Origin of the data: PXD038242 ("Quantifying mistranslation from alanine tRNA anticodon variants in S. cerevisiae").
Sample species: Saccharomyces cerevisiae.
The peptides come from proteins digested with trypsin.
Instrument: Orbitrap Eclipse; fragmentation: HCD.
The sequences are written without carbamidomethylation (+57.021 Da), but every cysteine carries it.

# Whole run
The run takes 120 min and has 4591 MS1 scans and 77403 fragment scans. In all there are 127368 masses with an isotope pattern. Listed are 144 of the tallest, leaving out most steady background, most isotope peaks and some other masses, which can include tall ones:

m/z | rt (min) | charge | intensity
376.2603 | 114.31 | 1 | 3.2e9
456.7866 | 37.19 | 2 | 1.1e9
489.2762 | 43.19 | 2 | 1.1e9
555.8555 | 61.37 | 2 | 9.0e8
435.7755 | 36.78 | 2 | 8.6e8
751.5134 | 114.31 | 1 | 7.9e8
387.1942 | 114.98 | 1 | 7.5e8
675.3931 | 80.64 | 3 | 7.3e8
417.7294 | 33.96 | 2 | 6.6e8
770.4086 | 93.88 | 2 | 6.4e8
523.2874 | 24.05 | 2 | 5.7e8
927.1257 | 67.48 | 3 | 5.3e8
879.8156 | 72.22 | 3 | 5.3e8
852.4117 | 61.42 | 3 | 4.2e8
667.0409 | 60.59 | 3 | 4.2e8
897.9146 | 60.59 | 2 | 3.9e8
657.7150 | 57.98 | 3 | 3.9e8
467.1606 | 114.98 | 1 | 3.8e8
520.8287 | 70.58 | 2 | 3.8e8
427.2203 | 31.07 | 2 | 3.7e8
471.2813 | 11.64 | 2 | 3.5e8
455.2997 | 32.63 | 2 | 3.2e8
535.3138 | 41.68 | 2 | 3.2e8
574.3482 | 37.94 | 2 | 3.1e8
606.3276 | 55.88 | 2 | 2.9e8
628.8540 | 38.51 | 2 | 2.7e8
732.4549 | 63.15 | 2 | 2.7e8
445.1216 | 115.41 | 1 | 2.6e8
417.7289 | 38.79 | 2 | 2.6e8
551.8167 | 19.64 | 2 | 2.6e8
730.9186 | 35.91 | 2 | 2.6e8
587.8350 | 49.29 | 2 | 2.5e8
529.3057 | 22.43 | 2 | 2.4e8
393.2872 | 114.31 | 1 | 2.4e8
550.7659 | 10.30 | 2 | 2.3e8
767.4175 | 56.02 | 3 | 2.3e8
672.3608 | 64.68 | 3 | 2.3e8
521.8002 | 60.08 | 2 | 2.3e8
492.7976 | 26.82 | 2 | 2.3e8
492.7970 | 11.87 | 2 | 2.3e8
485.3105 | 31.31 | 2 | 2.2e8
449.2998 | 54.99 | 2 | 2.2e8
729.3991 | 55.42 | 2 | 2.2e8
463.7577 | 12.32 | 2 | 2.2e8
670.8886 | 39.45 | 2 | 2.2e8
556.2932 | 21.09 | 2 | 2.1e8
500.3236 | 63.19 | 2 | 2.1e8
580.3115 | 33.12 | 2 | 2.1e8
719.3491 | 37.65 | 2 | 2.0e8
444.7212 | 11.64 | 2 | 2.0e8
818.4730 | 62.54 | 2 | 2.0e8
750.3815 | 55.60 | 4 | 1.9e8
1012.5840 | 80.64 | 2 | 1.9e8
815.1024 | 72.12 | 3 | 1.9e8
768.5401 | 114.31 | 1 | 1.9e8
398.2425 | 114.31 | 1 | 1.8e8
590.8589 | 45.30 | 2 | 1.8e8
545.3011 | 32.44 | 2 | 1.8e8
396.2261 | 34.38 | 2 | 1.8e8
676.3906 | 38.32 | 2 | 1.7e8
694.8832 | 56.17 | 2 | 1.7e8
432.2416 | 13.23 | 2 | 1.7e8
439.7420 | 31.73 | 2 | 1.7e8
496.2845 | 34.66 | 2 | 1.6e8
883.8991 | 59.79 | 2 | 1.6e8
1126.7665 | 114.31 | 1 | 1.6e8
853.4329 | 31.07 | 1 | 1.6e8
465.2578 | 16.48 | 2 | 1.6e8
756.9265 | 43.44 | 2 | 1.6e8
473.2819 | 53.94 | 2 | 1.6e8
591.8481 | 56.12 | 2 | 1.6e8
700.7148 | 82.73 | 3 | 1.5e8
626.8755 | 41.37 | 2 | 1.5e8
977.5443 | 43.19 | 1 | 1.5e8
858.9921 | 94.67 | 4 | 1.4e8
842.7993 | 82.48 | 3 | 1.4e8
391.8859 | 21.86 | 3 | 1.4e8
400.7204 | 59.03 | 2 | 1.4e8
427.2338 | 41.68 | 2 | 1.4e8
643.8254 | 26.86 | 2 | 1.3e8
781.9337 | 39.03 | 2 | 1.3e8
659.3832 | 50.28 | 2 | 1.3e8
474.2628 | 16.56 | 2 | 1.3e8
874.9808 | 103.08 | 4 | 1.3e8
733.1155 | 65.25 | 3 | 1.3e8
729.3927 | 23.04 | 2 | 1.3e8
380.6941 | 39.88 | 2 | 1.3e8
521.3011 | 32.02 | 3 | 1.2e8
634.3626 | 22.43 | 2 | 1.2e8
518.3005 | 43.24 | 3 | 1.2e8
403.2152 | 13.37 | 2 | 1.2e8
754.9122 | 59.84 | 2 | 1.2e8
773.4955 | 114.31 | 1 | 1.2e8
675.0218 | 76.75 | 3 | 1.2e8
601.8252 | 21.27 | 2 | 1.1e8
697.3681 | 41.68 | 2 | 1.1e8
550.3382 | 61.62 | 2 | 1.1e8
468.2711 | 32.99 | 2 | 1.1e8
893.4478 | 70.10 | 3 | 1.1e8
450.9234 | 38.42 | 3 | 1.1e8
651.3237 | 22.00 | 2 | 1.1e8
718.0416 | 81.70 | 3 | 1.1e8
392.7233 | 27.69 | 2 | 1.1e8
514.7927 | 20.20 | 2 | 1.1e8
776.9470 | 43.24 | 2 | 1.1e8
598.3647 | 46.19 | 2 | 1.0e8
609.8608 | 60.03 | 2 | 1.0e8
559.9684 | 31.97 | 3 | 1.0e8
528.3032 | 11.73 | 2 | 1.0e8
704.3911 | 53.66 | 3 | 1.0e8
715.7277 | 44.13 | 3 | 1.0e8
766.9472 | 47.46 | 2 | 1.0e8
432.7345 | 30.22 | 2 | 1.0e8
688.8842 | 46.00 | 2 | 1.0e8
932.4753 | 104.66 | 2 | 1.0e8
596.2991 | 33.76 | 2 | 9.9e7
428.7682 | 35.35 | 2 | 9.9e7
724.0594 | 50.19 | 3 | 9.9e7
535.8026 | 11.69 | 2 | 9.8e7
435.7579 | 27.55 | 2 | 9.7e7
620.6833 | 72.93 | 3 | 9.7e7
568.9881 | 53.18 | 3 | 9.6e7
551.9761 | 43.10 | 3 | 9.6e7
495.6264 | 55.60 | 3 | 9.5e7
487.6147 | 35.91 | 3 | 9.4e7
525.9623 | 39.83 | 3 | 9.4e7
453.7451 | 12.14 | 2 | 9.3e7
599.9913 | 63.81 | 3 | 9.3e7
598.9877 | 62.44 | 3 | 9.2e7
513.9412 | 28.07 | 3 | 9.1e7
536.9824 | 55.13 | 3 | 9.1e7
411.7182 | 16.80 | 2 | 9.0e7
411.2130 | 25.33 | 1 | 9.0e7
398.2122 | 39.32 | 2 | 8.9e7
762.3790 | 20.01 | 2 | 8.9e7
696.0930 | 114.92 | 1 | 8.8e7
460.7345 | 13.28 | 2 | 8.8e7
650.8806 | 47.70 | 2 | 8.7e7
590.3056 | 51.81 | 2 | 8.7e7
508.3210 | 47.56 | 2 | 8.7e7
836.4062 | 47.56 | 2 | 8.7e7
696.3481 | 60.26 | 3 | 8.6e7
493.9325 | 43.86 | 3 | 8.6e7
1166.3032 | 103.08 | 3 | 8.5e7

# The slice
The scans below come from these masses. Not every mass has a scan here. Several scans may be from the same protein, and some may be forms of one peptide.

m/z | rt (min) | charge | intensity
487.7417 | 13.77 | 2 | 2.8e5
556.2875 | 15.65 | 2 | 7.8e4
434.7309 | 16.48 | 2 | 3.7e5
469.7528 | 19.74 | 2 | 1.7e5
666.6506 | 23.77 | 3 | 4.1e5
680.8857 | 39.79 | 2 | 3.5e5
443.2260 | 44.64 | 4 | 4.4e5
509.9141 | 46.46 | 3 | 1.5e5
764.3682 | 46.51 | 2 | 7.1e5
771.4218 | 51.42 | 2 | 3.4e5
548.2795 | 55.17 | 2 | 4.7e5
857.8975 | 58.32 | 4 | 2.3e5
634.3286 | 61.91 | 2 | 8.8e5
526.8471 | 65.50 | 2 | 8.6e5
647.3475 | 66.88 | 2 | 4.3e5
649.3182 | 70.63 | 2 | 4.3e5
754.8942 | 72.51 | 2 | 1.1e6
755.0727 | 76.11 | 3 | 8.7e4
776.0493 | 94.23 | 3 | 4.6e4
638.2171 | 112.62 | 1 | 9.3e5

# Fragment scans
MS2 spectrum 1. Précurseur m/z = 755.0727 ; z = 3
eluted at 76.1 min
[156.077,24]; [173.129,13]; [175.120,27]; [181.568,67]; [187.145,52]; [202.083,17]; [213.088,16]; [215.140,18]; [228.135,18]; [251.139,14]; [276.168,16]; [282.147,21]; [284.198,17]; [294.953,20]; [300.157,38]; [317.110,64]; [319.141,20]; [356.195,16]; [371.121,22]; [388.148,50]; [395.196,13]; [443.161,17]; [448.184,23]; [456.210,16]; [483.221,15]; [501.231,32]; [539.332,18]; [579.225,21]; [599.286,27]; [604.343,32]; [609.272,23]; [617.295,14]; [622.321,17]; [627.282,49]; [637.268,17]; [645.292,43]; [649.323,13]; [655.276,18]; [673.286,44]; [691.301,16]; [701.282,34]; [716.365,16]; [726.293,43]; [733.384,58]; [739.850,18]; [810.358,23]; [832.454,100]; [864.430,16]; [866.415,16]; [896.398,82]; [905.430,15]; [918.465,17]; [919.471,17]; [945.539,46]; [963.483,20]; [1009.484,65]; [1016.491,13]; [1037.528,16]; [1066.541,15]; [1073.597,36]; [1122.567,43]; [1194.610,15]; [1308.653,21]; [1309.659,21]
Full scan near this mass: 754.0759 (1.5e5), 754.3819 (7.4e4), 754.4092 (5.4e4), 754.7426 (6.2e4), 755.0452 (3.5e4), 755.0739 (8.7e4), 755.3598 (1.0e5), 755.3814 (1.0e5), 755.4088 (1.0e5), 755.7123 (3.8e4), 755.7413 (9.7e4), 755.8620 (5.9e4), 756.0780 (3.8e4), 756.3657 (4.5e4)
Ranking:
- LSDYK[Acetyl]TNVGK[Acetyl]QIVENTLTR, probability 90%
From: Serine/threonine-protein kinase PRR1 (PRR1, P28708)
Peak assignments: 175.12 -> y1, 276.17 -> y2, 604.34 -> y5, 733.38 -> y6, 832.45 -> y7, 945.54 -> y8, 1073.60 -> y9, 649.32 -> b5, 963.48 -> b8, 173.13 -> a2, 356.20 -> int(GK[Acetyl]Q)

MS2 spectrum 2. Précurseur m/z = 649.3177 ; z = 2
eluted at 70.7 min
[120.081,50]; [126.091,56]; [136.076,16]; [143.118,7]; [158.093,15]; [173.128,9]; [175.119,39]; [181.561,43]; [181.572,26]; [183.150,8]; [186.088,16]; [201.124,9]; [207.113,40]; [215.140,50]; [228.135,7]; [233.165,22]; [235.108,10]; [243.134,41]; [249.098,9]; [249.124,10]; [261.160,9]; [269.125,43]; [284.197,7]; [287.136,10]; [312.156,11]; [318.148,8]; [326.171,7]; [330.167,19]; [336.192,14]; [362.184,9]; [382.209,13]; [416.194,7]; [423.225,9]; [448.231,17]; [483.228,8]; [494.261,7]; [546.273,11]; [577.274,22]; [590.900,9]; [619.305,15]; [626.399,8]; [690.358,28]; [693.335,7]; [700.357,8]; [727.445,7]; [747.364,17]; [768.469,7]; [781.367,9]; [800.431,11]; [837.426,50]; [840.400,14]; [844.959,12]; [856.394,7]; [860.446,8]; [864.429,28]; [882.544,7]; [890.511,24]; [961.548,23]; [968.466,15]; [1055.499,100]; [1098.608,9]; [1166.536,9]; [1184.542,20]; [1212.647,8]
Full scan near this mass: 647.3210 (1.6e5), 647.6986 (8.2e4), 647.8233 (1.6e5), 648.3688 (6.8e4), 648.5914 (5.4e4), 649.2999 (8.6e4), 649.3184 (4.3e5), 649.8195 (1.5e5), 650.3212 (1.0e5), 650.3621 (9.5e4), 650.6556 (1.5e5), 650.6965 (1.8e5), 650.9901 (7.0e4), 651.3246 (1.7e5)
Ranking:
- IESMFLESWR, probability 99%
From: Endoplasmic reticulum mannosyl-oligosaccharide 1,2-alpha-mannosidase (MNS1, P32906)
Peak assignments: 175.12 -> y1, 448.23 -> y3, 577.27 -> y4, 690.36 -> y5, 837.43 -> y6, 968.47 -> y7, 1055.50 -> y8, 1184.54 -> y9, 243.13 -> b2, 330.17 -> b3, 158.09 -> y1-17, 1166.54 -> y9-18, 312.16 -> b3-18, 215.14 -> a2, 233.17 -> int(FL-28), 261.16 -> int(FL), 120.08 -> F immonium

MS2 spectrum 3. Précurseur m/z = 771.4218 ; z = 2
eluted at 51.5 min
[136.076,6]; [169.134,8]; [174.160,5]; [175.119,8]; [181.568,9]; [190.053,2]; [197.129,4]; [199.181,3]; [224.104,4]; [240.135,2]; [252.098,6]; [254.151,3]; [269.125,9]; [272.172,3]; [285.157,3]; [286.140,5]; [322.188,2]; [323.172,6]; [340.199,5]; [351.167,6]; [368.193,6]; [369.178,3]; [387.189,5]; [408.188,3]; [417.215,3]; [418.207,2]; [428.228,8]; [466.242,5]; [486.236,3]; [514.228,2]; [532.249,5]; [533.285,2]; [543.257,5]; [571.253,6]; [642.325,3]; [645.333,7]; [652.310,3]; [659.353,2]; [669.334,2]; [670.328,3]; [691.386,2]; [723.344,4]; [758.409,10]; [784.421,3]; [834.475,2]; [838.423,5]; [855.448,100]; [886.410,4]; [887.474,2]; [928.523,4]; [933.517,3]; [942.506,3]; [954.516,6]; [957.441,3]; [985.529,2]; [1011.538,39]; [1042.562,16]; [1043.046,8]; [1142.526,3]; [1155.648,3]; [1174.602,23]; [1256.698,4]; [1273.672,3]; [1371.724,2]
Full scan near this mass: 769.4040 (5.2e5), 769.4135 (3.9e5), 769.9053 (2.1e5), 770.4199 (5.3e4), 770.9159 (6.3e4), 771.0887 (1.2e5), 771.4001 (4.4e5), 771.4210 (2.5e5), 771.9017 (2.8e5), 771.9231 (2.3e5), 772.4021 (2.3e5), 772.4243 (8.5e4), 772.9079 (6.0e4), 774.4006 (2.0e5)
Ranking:
- K[Acetyl]DTINK[Acetyl]IINGGER, probability 90%
From: Phosphatidylinositol transfer protein CSR1 (CSR1, Q06705)
Peak assignments: 175.12 -> y1, 418.21 -> y4, 532.25 -> y5, 645.33 -> y6, 323.17 -> y6(2+), 928.52 -> y8, 1042.56 -> y9, 1155.65 -> y10, 1256.70 -> y11, 1371.72 -> y12, 286.14 -> b2, 387.19 -> b3, 784.42 -> b6, 369.18 -> b3-18

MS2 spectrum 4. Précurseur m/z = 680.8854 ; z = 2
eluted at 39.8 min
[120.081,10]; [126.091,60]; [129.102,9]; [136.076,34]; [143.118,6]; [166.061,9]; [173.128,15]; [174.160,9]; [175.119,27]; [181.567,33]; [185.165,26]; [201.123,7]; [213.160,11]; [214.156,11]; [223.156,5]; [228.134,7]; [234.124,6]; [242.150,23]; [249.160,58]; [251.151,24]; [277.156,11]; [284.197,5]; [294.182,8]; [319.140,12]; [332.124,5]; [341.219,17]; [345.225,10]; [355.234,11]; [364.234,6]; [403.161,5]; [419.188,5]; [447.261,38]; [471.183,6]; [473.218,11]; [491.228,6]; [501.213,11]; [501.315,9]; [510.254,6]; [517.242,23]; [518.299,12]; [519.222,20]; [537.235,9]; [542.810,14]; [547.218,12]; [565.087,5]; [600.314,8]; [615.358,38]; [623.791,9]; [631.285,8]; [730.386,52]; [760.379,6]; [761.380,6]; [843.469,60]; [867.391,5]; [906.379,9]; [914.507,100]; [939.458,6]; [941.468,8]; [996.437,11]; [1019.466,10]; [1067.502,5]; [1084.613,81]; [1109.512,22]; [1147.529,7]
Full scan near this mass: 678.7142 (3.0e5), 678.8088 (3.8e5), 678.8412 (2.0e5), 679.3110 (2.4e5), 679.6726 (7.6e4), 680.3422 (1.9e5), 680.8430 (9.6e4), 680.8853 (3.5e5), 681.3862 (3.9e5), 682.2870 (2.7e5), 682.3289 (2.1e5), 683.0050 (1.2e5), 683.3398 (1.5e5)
Ranking:
- YIK[Acetyl]AIDNGVK[Acetyl]R, probability 90%
From: Folic acid synthesis protein FOL1 (FOL1, P53848)
Peak assignments: 175.12 -> y1, 345.23 -> y2, 501.32 -> y4, 615.36 -> y5, 730.39 -> y6, 843.47 -> y7, 914.51 -> y8, 1084.61 -> y9, 542.81 -> y9(2+), 277.16 -> b2, 447.26 -> b3, 518.30 -> b4, 249.16 -> a2, 214.16 -> int(K[Acetyl]A-28), 242.15 -> int(K[Acetyl]A), 284.20 -> int(IK[Acetyl]), 355.23 -> int(IK[Acetyl]A), 126.09 -> K(ac)-17 immonium, 136.08 -> Y immonium, 143.12 -> K(ac) immonium

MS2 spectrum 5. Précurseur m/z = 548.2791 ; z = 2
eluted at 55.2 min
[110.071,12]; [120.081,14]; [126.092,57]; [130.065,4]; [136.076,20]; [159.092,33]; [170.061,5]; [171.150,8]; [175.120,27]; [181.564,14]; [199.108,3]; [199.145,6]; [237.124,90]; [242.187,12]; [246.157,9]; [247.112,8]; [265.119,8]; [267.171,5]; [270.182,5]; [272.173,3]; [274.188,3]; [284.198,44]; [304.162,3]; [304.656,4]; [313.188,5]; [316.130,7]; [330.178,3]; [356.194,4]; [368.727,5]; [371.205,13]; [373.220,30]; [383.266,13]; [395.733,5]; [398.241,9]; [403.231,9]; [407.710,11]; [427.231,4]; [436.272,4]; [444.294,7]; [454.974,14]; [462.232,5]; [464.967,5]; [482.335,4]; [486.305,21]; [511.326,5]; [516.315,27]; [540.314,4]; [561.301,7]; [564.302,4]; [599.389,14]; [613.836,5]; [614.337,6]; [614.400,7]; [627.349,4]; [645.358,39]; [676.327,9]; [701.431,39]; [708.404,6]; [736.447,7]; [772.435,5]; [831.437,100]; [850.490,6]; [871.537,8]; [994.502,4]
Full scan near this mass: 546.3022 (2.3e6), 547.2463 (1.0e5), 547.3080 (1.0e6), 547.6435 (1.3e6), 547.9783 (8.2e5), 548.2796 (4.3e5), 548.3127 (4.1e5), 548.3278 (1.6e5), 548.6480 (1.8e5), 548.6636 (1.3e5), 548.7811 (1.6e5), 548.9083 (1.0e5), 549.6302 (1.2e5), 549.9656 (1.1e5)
Ranking:
- TYWELVER, probability 99%
From: Endoplasmic reticulum mannosyl-oligosaccharide 1,2-alpha-mannosidase (MNS1, P32906)
Peak assignments: 175.12 -> y1, 304.16 -> y2, 403.23 -> y3, 516.32 -> y4, 645.36 -> y5, 831.44 -> y6, 994.50 -> y7, 265.12 -> b2, 627.35 -> y5-18, 407.71 -> y6-17(2+), 247.11 -> b2-18, 237.12 -> a2, 316.13 -> int(WE), 136.08 -> Y immonium, 159.09 -> W immonium

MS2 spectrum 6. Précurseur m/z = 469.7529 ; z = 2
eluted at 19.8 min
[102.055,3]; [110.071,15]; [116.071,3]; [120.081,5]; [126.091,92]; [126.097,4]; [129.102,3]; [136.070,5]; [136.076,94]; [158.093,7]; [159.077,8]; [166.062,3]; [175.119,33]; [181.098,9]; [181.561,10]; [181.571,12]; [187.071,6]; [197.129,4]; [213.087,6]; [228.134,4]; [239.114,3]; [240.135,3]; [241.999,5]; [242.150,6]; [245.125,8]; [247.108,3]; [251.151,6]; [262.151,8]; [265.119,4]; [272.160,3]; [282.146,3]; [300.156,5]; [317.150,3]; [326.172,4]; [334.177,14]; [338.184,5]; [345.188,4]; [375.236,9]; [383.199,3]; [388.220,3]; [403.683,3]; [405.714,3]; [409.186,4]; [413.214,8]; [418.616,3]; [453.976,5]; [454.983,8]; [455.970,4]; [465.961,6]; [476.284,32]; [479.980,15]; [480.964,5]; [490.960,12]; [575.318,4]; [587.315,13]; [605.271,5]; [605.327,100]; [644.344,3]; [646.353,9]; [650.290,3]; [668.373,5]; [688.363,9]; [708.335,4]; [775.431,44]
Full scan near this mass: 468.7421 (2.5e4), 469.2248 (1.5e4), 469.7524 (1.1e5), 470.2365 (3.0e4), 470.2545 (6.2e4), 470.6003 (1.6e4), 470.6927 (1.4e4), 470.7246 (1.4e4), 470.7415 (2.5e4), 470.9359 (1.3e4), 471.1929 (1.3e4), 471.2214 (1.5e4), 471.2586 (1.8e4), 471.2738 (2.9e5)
Ranking:
- YK[Acetyl]ETLSR, probability 99%
From: Serine/threonine-protein kinase PRR1 (PRR1, P28708)
Peak assignments: 175.12 -> y1, 262.15 -> y2, 375.24 -> y3, 476.28 -> y4, 605.33 -> y5, 775.43 -> y6, 388.22 -> y6(2+), 334.18 -> b2, 158.09 -> y1-17, 245.13 -> y2-17, 587.32 -> y5-18, 317.15 -> b2-17, 272.16 -> int(K[Acetyl]E-28), 282.15 -> int(K[Acetyl]E-18), 300.16 -> int(K[Acetyl]E), 102.06 -> E immonium, 126.09 -> K(ac)-17 immonium, 136.08 -> Y immonium

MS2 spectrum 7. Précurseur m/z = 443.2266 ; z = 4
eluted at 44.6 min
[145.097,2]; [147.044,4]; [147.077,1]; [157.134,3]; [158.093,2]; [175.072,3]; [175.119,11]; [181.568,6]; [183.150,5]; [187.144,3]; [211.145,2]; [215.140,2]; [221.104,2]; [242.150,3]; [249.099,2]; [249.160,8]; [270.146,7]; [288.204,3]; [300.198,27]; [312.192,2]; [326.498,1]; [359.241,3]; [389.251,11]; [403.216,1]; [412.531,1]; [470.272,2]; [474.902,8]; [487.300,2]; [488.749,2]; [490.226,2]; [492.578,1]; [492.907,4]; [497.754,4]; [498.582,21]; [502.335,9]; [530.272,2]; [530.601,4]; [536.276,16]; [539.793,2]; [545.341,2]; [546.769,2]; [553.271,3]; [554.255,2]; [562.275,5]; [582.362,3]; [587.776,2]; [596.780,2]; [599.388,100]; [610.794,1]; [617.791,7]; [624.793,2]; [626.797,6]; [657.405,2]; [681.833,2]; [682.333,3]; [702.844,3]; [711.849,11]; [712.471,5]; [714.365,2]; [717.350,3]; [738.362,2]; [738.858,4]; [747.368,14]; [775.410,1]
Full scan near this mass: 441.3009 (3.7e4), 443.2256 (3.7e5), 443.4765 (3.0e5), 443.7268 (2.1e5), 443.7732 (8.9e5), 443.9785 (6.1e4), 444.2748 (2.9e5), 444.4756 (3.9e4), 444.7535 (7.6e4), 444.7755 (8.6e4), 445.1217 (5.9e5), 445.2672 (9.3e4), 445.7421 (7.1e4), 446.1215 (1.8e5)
Ranking: unassigned

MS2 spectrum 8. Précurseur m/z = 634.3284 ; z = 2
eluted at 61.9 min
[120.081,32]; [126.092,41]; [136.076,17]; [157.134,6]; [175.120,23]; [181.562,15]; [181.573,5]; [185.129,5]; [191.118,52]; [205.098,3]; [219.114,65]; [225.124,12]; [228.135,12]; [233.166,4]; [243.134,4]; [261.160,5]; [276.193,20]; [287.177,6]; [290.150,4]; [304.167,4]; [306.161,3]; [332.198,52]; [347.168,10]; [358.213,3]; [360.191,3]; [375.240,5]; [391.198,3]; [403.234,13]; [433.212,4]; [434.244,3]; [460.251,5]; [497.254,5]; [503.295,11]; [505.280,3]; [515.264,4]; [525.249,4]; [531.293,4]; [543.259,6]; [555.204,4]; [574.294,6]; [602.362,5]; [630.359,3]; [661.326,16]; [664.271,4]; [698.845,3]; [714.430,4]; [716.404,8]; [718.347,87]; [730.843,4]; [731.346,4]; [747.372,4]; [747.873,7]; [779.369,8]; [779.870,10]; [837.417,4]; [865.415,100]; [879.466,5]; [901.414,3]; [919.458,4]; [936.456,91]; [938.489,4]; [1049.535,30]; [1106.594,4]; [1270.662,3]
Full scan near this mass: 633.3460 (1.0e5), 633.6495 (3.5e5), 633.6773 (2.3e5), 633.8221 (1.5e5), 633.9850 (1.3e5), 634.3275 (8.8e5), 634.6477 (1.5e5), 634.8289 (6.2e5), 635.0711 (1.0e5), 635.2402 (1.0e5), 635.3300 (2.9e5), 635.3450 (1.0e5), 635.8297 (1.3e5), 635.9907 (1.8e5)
Ranking:
- AFLAFGSNIGDR, probability 99%
From: Folic acid synthesis protein FOL1 (FOL1, P53848)
Peak assignments: 175.12 -> y1, 290.15 -> y2, 347.17 -> y3, 460.25 -> y4, 574.29 -> y5, 661.33 -> y6, 718.35 -> y7, 865.42 -> y8, 433.21 -> y8(2+), 936.46 -> y9, 1049.54 -> y10, 219.11 -> b2, 332.20 -> b3, 403.23 -> b4, 191.12 -> a2, 375.24 -> a4, 157.13 -> int(LA-28), 185.13 -> int(LA), 205.10 -> int(FG), 228.14 -> int(NI), 233.17 -> int(FL-28), 261.16 -> int(FL), 120.08 -> F immonium

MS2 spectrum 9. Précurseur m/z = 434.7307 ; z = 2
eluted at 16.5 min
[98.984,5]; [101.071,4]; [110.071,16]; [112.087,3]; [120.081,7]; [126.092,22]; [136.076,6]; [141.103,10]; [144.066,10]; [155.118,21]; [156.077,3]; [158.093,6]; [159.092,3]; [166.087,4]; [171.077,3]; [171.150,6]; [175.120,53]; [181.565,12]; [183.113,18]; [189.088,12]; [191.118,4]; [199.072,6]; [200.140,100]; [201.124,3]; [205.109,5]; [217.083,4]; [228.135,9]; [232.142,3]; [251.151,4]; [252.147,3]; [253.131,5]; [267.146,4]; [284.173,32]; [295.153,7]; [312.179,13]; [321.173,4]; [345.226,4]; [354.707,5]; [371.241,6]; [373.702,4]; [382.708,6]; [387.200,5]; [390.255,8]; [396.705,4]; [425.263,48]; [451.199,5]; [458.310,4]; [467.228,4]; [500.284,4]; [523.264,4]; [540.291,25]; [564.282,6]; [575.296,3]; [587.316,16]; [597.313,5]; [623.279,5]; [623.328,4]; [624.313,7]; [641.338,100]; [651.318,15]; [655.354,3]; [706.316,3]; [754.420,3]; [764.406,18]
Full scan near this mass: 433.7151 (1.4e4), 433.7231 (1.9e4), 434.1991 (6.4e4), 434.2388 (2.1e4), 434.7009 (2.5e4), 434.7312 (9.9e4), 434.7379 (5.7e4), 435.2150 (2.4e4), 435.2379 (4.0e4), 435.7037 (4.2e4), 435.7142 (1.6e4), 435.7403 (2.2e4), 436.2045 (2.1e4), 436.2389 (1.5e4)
Ranking:
- NIDELHK, probability 55%
From: Phosphatidylinositol transfer protein CSR1 (CSR1, Q06705), if the peptide is right
Peak assignments: 284.17 -> y2, 641.34 -> y5, 754.42 -> y6, 228.14 -> b2, 267.15 -> y2-17, 200.14 -> a2, 110.07 -> H immonium

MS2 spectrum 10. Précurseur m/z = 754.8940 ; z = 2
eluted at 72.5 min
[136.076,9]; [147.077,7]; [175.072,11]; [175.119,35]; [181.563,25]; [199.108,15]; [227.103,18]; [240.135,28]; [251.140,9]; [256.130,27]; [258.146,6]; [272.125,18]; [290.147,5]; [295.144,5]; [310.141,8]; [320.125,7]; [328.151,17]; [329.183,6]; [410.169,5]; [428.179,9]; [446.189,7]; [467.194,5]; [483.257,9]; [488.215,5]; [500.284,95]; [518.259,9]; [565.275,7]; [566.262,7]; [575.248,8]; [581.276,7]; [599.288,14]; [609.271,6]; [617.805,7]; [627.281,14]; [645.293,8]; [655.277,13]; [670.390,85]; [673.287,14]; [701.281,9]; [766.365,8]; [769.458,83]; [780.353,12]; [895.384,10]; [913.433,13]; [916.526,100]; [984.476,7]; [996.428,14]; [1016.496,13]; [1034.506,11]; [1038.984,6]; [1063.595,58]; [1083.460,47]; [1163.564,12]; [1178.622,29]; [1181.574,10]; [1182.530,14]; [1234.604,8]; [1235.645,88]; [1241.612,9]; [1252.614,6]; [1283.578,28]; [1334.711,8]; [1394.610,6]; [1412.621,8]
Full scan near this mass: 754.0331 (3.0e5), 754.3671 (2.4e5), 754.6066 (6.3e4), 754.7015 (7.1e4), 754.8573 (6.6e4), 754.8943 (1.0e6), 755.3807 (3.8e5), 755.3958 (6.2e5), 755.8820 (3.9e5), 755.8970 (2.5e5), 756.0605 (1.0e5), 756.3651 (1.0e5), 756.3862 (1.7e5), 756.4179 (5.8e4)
Ranking:
- SSVGDFFVK[Acetyl]PLDR, probability 99%
From: Endoplasmic reticulum mannosyl-oligosaccharide 1,2-alpha-mannosidase (MNS1, P32906)
Peak assignments: 175.12 -> y1, 290.15 -> y2, 500.28 -> y4, 670.39 -> y5, 769.46 -> y6, 916.53 -> y7, 1063.60 -> y8, 1178.62 -> y9, 1235.65 -> y10, 1334.71 -> y11, 175.07 -> b2, 446.19 -> b5, 483.26 -> y4-17, 256.13 -> b3-18, 428.18 -> b5-18, 575.25 -> b6-18, 147.08 -> a2, 272.13 -> int(VGD), 295.14 -> int(FF), 320.13 -> int(GDF), 410.17 -> int(DFF), 467.19 -> int(GDFF)

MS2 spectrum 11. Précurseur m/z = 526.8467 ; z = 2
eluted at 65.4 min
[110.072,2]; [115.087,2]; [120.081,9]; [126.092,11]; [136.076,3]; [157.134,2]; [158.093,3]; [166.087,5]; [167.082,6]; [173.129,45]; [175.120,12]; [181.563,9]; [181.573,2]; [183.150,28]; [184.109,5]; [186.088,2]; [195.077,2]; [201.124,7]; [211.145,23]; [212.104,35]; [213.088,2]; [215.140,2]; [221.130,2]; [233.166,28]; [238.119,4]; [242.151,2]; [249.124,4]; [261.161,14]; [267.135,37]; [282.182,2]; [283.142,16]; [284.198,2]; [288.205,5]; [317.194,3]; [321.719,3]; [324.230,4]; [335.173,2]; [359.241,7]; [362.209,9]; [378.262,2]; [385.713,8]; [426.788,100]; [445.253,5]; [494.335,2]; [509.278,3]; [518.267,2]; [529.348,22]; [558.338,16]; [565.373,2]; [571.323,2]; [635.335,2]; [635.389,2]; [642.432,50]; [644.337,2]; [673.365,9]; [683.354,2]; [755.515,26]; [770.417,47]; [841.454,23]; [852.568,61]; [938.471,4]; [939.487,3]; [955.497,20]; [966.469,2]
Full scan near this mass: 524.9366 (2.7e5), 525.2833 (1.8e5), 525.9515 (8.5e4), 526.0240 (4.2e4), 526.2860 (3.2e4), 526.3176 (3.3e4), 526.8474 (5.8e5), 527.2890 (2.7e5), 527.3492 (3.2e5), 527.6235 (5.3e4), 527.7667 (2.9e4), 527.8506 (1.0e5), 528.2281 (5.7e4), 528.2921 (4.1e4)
Ranking:
- SIPLIK[Acetyl]AIR, probability 98%
From: Folic acid synthesis protein FOL1 (FOL1, P53848)
Peak assignments: 175.12 -> y1, 288.21 -> y2, 359.24 -> y3, 529.35 -> y4, 642.43 -> y5, 321.72 -> y5(2+), 755.52 -> y6, 378.26 -> y6(2+), 852.57 -> y7, 426.79 -> y7(2+), 201.12 -> b2, 158.09 -> y1-17, 173.13 -> a2, 183.15 -> int(IP-28), 211.15 -> int(IP), 242.15 -> int(K[Acetyl]A), 284.20 -> int(IK[Acetyl]), 324.23 -> int(IPL), 494.34 -> int(PLIK[Acetyl]), 565.37 -> int(PLIK[Acetyl]A), 126.09 -> K(ac)-17 immonium

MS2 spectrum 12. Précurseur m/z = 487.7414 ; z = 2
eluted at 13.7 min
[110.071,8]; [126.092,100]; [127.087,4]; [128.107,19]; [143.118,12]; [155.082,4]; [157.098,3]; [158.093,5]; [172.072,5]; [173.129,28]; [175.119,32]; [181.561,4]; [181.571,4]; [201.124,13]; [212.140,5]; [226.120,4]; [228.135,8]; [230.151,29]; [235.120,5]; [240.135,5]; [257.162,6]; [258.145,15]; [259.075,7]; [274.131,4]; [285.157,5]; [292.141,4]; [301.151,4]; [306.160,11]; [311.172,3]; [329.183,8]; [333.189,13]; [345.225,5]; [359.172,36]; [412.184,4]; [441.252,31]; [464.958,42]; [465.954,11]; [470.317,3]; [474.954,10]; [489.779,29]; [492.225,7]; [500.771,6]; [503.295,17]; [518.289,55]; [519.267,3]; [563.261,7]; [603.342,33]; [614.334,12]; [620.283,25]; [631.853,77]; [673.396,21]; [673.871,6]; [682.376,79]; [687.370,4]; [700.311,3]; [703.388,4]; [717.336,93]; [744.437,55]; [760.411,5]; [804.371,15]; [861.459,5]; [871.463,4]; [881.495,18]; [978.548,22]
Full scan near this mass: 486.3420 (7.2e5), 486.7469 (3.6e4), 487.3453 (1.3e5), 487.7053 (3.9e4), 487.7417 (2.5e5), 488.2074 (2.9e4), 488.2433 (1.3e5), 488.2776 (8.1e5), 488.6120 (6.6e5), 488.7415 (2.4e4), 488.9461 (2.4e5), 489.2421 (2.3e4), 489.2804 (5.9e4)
Ranking:
- K[Acetyl]SPGAGEMR, probability 98%
From: Endoplasmic reticulum mannosyl-oligosaccharide 1,2-alpha-mannosidase (MNS1, P32906)
Peak assignments: 175.12 -> y1, 306.16 -> y2, 492.23 -> y4, 563.26 -> y5, 620.28 -> y6, 717.34 -> y7, 359.17 -> y7(2+), 804.37 -> y8, 258.15 -> b2, 158.09 -> y1-17, 700.31 -> y7-17, 240.14 -> b2-18, 143.12 -> a1, 230.15 -> a2, 226.12 -> int(PGA), 412.18 -> int(PGAGE), 126.09 -> K(ac)-17 immonium

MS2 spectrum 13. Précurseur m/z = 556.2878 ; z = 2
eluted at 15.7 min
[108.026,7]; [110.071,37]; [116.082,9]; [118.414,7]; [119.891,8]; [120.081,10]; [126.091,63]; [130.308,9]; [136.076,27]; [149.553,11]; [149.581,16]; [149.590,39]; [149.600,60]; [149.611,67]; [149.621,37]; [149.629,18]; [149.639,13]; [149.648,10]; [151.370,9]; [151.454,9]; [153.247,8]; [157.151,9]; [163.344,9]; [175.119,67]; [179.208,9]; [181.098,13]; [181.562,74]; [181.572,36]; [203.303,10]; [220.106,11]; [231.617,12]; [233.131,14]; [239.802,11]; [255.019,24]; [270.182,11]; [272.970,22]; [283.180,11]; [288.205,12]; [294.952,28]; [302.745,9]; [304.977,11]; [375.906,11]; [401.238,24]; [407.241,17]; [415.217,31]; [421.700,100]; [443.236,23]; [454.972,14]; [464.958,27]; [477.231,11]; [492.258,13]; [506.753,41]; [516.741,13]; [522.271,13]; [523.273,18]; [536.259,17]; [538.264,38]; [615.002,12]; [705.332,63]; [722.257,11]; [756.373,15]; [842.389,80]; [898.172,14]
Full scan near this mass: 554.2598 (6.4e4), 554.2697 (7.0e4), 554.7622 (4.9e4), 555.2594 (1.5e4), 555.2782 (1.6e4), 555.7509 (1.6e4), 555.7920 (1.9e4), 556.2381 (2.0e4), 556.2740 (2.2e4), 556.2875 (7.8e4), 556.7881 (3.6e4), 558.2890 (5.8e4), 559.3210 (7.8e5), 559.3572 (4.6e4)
Ranking:
- VK[Acetyl]HFDNGPR, probability 75%
From: Folic acid synthesis protein FOL1 (FOL1, P53848), if the peptide is right
Peak assignments: 175.12 -> y1, 443.24 -> y4, 705.33 -> y6, 842.39 -> y7, 421.70 -> y7(2+), 506.75 -> y8(2+), 270.18 -> b2, 407.24 -> b3, 110.07 -> H immonium, 120.08 -> F immonium, 126.09 -> K(ac)-17 immonium

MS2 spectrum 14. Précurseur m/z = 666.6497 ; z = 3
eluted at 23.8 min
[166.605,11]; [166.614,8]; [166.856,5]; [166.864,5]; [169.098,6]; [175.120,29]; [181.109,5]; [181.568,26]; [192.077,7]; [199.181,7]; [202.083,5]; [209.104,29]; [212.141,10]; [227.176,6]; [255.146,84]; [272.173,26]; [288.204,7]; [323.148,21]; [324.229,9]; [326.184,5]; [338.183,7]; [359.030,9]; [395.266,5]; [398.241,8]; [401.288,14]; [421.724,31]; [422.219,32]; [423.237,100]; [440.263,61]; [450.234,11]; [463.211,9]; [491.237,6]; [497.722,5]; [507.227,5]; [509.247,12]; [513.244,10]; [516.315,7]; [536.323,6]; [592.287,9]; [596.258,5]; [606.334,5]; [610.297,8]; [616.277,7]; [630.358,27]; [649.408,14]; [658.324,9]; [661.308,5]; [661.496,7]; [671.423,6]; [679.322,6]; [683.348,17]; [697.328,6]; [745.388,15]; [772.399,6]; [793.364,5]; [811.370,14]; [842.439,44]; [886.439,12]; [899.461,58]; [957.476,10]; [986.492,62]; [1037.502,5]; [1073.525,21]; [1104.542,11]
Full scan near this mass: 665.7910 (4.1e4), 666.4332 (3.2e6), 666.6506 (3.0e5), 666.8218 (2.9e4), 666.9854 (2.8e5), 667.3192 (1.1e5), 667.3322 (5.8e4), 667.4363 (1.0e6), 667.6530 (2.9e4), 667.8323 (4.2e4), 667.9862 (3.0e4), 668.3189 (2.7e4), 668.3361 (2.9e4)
Ranking:
- AHNVSTSNNSSGPDNDLIR, probability 99%
From: Transposon Ty1-NL1 Gag-Pol polyprotein (TY1B-NL1, Q12112) (or a close relative)
Peak assignments: 175.12 -> y1, 288.20 -> y2, 401.29 -> y3, 516.32 -> y4, 630.36 -> y5, 745.39 -> y6, 842.44 -> y7, 421.72 -> y7(2+), 899.46 -> y8, 450.23 -> y8(2+), 986.49 -> y9, 1073.53 -> y10, 209.10 -> b2, 323.15 -> b3, 422.22 -> b4, 509.25 -> b5, 610.30 -> b6, 697.33 -> b7, 811.37 -> b8, 463.21 -> b9(2+), 491.24 -> b5-18, 592.29 -> b6-18, 679.32 -> b7-18, 793.36 -> b8-18, 497.72 -> b10-18(2+), 181.11 -> a2, 199.18 -> int(LI-28), 202.08 -> int(SN), 227.18 -> int(LI)

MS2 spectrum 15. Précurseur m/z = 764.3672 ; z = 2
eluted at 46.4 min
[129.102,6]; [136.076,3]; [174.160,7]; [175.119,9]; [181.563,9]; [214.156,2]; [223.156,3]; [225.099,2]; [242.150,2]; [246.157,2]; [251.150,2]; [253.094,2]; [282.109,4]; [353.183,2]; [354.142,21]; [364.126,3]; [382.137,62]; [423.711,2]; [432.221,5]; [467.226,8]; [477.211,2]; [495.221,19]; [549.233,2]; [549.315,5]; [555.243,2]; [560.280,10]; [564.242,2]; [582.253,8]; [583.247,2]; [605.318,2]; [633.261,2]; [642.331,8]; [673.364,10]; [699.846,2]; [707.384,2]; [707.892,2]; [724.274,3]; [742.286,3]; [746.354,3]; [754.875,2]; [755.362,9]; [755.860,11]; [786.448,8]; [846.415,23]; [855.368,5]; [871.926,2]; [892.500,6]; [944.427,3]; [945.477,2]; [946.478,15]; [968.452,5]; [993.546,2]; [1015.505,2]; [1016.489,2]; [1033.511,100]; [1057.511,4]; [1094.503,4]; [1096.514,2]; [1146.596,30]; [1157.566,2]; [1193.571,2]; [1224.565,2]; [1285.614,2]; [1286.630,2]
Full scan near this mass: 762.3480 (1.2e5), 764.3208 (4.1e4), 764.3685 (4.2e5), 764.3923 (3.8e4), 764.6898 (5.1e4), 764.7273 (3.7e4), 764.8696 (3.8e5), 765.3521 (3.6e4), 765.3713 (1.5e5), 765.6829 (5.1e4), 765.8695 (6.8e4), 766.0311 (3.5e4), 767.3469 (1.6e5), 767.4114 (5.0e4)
Ranking:
- [Acetyl]-SDHISCIIQQER, probability 85%
From: Folic acid synthesis protein FOL1 (FOL1, P53848)
Peak assignments: 175.12 -> y1, 432.22 -> y3, 560.28 -> y4, 673.36 -> y5, 786.45 -> y6, 946.48 -> y7, 1033.51 -> y8, 1146.60 -> y9, 642.33 -> y10(2+), 699.85 -> y11(2+), 382.14 -> b3, 495.22 -> b4, 582.25 -> b5, 742.29 -> b6, 855.37 -> b7, 968.45 -> b8, 1096.51 -> b9, 1224.57 -> b10, 1015.51 -> y8-18, 1016.49 -> y8-17, 364.13 -> b3-18, 477.21 -> b4-18, 564.24 -> b5-18, 724.27 -> b6-18, 354.14 -> a3, 467.23 -> a4, 755.36 -> precursor-18(2+), 755.86 -> precursor-17(2+), 214.16 -> int(IQ-28), 223.16 -> int(HI-28), 225.10 -> int(DH-28), 242.15 -> int(IQ), 251.15 -> int(HI), 253.09 -> int(DH)

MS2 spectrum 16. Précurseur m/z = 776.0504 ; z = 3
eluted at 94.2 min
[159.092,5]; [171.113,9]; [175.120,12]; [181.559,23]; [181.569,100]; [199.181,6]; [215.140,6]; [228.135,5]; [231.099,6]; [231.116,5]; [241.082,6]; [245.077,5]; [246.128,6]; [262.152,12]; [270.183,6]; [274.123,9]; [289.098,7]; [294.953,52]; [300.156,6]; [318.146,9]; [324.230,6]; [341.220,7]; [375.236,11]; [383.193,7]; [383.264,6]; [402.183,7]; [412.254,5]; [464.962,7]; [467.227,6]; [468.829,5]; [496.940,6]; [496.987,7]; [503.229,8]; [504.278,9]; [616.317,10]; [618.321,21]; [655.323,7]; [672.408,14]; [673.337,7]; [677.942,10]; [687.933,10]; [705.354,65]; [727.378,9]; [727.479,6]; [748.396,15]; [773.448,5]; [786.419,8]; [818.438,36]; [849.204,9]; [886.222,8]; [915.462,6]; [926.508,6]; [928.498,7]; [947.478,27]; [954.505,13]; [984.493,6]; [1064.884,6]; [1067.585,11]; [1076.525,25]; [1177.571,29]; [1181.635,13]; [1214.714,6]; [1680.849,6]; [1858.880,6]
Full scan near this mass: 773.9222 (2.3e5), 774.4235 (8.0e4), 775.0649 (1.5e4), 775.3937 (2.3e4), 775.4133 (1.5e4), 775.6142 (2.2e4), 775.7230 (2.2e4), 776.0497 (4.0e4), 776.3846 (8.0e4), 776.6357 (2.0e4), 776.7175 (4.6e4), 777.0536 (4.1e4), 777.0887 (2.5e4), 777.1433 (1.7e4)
Ranking:
- LCQTLGLESFTEELSNELSR, probability 99%
From: Mediator of RNA polymerase II transcription subunit 1 (MED1, Q12321)
Peak assignments: 175.12 -> y1, 262.15 -> y2, 375.24 -> y3, 504.28 -> y4, 618.32 -> y5, 705.35 -> y6, 818.44 -> y7, 947.48 -> y8, 1076.53 -> y9, 1177.57 -> y10, 274.12 -> b2, 402.18 -> b3, 503.23 -> b4, 616.32 -> b5, 673.34 -> b6, 786.42 -> b7, 915.46 -> b8, 655.32 -> b6-18, 984.49 -> b9-18, 246.13 -> a2, 300.16 -> int(GLE)

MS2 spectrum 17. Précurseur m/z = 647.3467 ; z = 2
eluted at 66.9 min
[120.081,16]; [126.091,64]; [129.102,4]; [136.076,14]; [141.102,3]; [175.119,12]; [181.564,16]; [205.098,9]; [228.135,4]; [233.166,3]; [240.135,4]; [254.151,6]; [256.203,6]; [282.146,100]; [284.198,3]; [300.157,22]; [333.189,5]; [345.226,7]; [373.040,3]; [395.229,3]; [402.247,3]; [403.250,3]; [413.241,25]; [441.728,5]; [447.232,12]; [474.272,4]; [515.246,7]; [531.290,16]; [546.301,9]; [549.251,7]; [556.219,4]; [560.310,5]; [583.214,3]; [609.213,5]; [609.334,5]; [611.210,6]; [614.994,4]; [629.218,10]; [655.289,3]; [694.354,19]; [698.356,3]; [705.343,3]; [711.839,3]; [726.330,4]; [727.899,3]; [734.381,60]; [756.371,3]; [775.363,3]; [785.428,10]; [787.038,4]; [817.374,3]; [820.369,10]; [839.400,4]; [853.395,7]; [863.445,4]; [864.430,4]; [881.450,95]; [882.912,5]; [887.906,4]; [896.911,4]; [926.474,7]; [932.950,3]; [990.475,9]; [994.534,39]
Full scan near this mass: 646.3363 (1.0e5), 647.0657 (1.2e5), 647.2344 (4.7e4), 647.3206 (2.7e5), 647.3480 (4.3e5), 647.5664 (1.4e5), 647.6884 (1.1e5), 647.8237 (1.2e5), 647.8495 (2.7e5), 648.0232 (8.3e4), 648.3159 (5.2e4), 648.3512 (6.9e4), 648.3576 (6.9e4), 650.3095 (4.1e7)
Ranking:
- [Acetyl]-SK[Acetyl]LFSTVNSAR, probability 99%
From: Folic acid synthesis protein FOL1 (FOL1, P53848)
Peak assignments: 175.12 -> y1, 333.19 -> y3, 447.23 -> y4, 546.30 -> y5, 734.38 -> y7, 881.45 -> y8, 994.53 -> y9, 300.16 -> b2, 413.24 -> b3, 560.31 -> b4, 863.45 -> y8-18, 864.43 -> y8-17, 282.15 -> b2-18, 395.23 -> b3-18, 256.20 -> int(K[Acetyl]L-28), 284.20 -> int(K[Acetyl]L), 120.08 -> F immonium, 126.09 -> K(ac)-17 immonium

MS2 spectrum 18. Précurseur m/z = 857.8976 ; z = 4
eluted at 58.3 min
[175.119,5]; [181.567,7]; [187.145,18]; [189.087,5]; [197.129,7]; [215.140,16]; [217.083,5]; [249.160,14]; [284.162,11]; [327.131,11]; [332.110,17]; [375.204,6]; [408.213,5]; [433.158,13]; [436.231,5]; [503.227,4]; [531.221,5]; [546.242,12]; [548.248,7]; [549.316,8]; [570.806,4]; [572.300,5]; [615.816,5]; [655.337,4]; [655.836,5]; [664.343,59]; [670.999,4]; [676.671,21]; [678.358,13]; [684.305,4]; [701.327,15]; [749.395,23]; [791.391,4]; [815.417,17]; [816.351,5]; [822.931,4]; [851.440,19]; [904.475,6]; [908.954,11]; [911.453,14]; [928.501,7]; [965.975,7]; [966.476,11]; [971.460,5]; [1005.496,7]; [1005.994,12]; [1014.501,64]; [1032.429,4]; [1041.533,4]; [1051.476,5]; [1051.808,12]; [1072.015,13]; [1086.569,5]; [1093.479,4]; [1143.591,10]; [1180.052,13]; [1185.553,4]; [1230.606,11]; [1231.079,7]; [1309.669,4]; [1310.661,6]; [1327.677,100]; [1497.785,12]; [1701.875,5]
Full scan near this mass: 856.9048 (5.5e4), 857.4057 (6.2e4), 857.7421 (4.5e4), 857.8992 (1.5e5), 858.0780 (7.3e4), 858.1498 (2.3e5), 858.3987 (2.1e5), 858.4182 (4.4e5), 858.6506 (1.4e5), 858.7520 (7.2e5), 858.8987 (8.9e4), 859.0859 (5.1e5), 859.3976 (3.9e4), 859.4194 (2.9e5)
Ranking:
- YLGGENDNDLDHYTPPDGSLDVHLK[Acetyl]DTETR, probability 90%
From: Phosphatidylinositol transfer protein CSR1 (CSR1, Q06705)
Peak assignments: 175.12 -> y1, 791.39 -> y6, 904.48 -> y7, 1041.53 -> y8, 570.81 -> y9(2+), 911.45 -> y16(2+), 1051.48 -> y28(3+), 1051.81 -> b28(3+), 249.16 -> a2

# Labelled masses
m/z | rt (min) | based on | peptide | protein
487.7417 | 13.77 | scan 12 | K[Acetyl]SPGAGEMR | MNS1
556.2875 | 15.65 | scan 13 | VK[Acetyl]HFDNGPR (uncertain) | FOL1, if the peptide is right
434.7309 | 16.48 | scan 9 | NIDELHK (uncertain) | CSR1, if the peptide is right
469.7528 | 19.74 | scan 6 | YK[Acetyl]ETLSR | PRR1
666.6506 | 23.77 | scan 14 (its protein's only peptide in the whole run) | AHNVSTSNNSSGPDNDLIR | TY1B-NL1 (or a close relative) (rests on one peptide)
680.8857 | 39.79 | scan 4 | YIK[Acetyl]AIDNGVK[Acetyl]R | FOL1
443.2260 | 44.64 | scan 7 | unknown | -
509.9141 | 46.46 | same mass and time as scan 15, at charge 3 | [Acetyl]-SDHISCIIQQER | FOL1
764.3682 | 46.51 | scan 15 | [Acetyl]-SDHISCIIQQER | FOL1
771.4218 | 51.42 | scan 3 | K[Acetyl]DTINK[Acetyl]IINGGER | CSR1
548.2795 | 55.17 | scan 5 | TYWELVER | MNS1
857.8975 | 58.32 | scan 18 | YLGGENDNDLDHYTPPDGSLDVHLK[Acetyl]DTETR | CSR1
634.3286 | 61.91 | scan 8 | AFLAFGSNIGDR | FOL1
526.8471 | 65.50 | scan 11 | SIPLIK[Acetyl]AIR | FOL1
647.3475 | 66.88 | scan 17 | [Acetyl]-SK[Acetyl]LFSTVNSAR | FOL1
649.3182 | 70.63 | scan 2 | IESMFLESWR | MNS1
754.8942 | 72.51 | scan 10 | SSVGDFFVK[Acetyl]PLDR | MNS1
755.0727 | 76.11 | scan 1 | LSDYK[Acetyl]TNVGK[Acetyl]QIVENTLTR | PRR1
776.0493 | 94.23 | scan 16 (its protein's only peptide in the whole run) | LCQTLGLESFTEELSNELSR | MED1 (rests on one peptide)
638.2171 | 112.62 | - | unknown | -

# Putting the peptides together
- Scans 1 and 6: 2 peptides of Serine/threonine-protein kinase PRR1 (PRR1, P28708). These scans cover residues 245-251 and 474-492 of its 518 residues.
- Scans 2, 5, 10 and 12: 4 peptides of Endoplasmic reticulum mannosyl-oligosaccharide 1,2-alpha-mannosidase (MNS1, P32906). These scans cover residues 31-39, 42-51, 226-233 and 416-428 of its 549 residues.
- Scans 3 and 18: 2 peptides of Phosphatidylinositol transfer protein CSR1 (CSR1, Q06705). These scans cover residues 138-150 and 308-337 of its 408 residues. Scan 9 may belong here too.
- Scans 4, 8, 11, 15 and 17: 5 peptides of Folic acid synthesis protein FOL1 (FOL1, P53848). These scans cover residues 2-12, 127-138, 300-311, 573-581 and 699-709 of its 824 residues. Scan 13 may belong here too.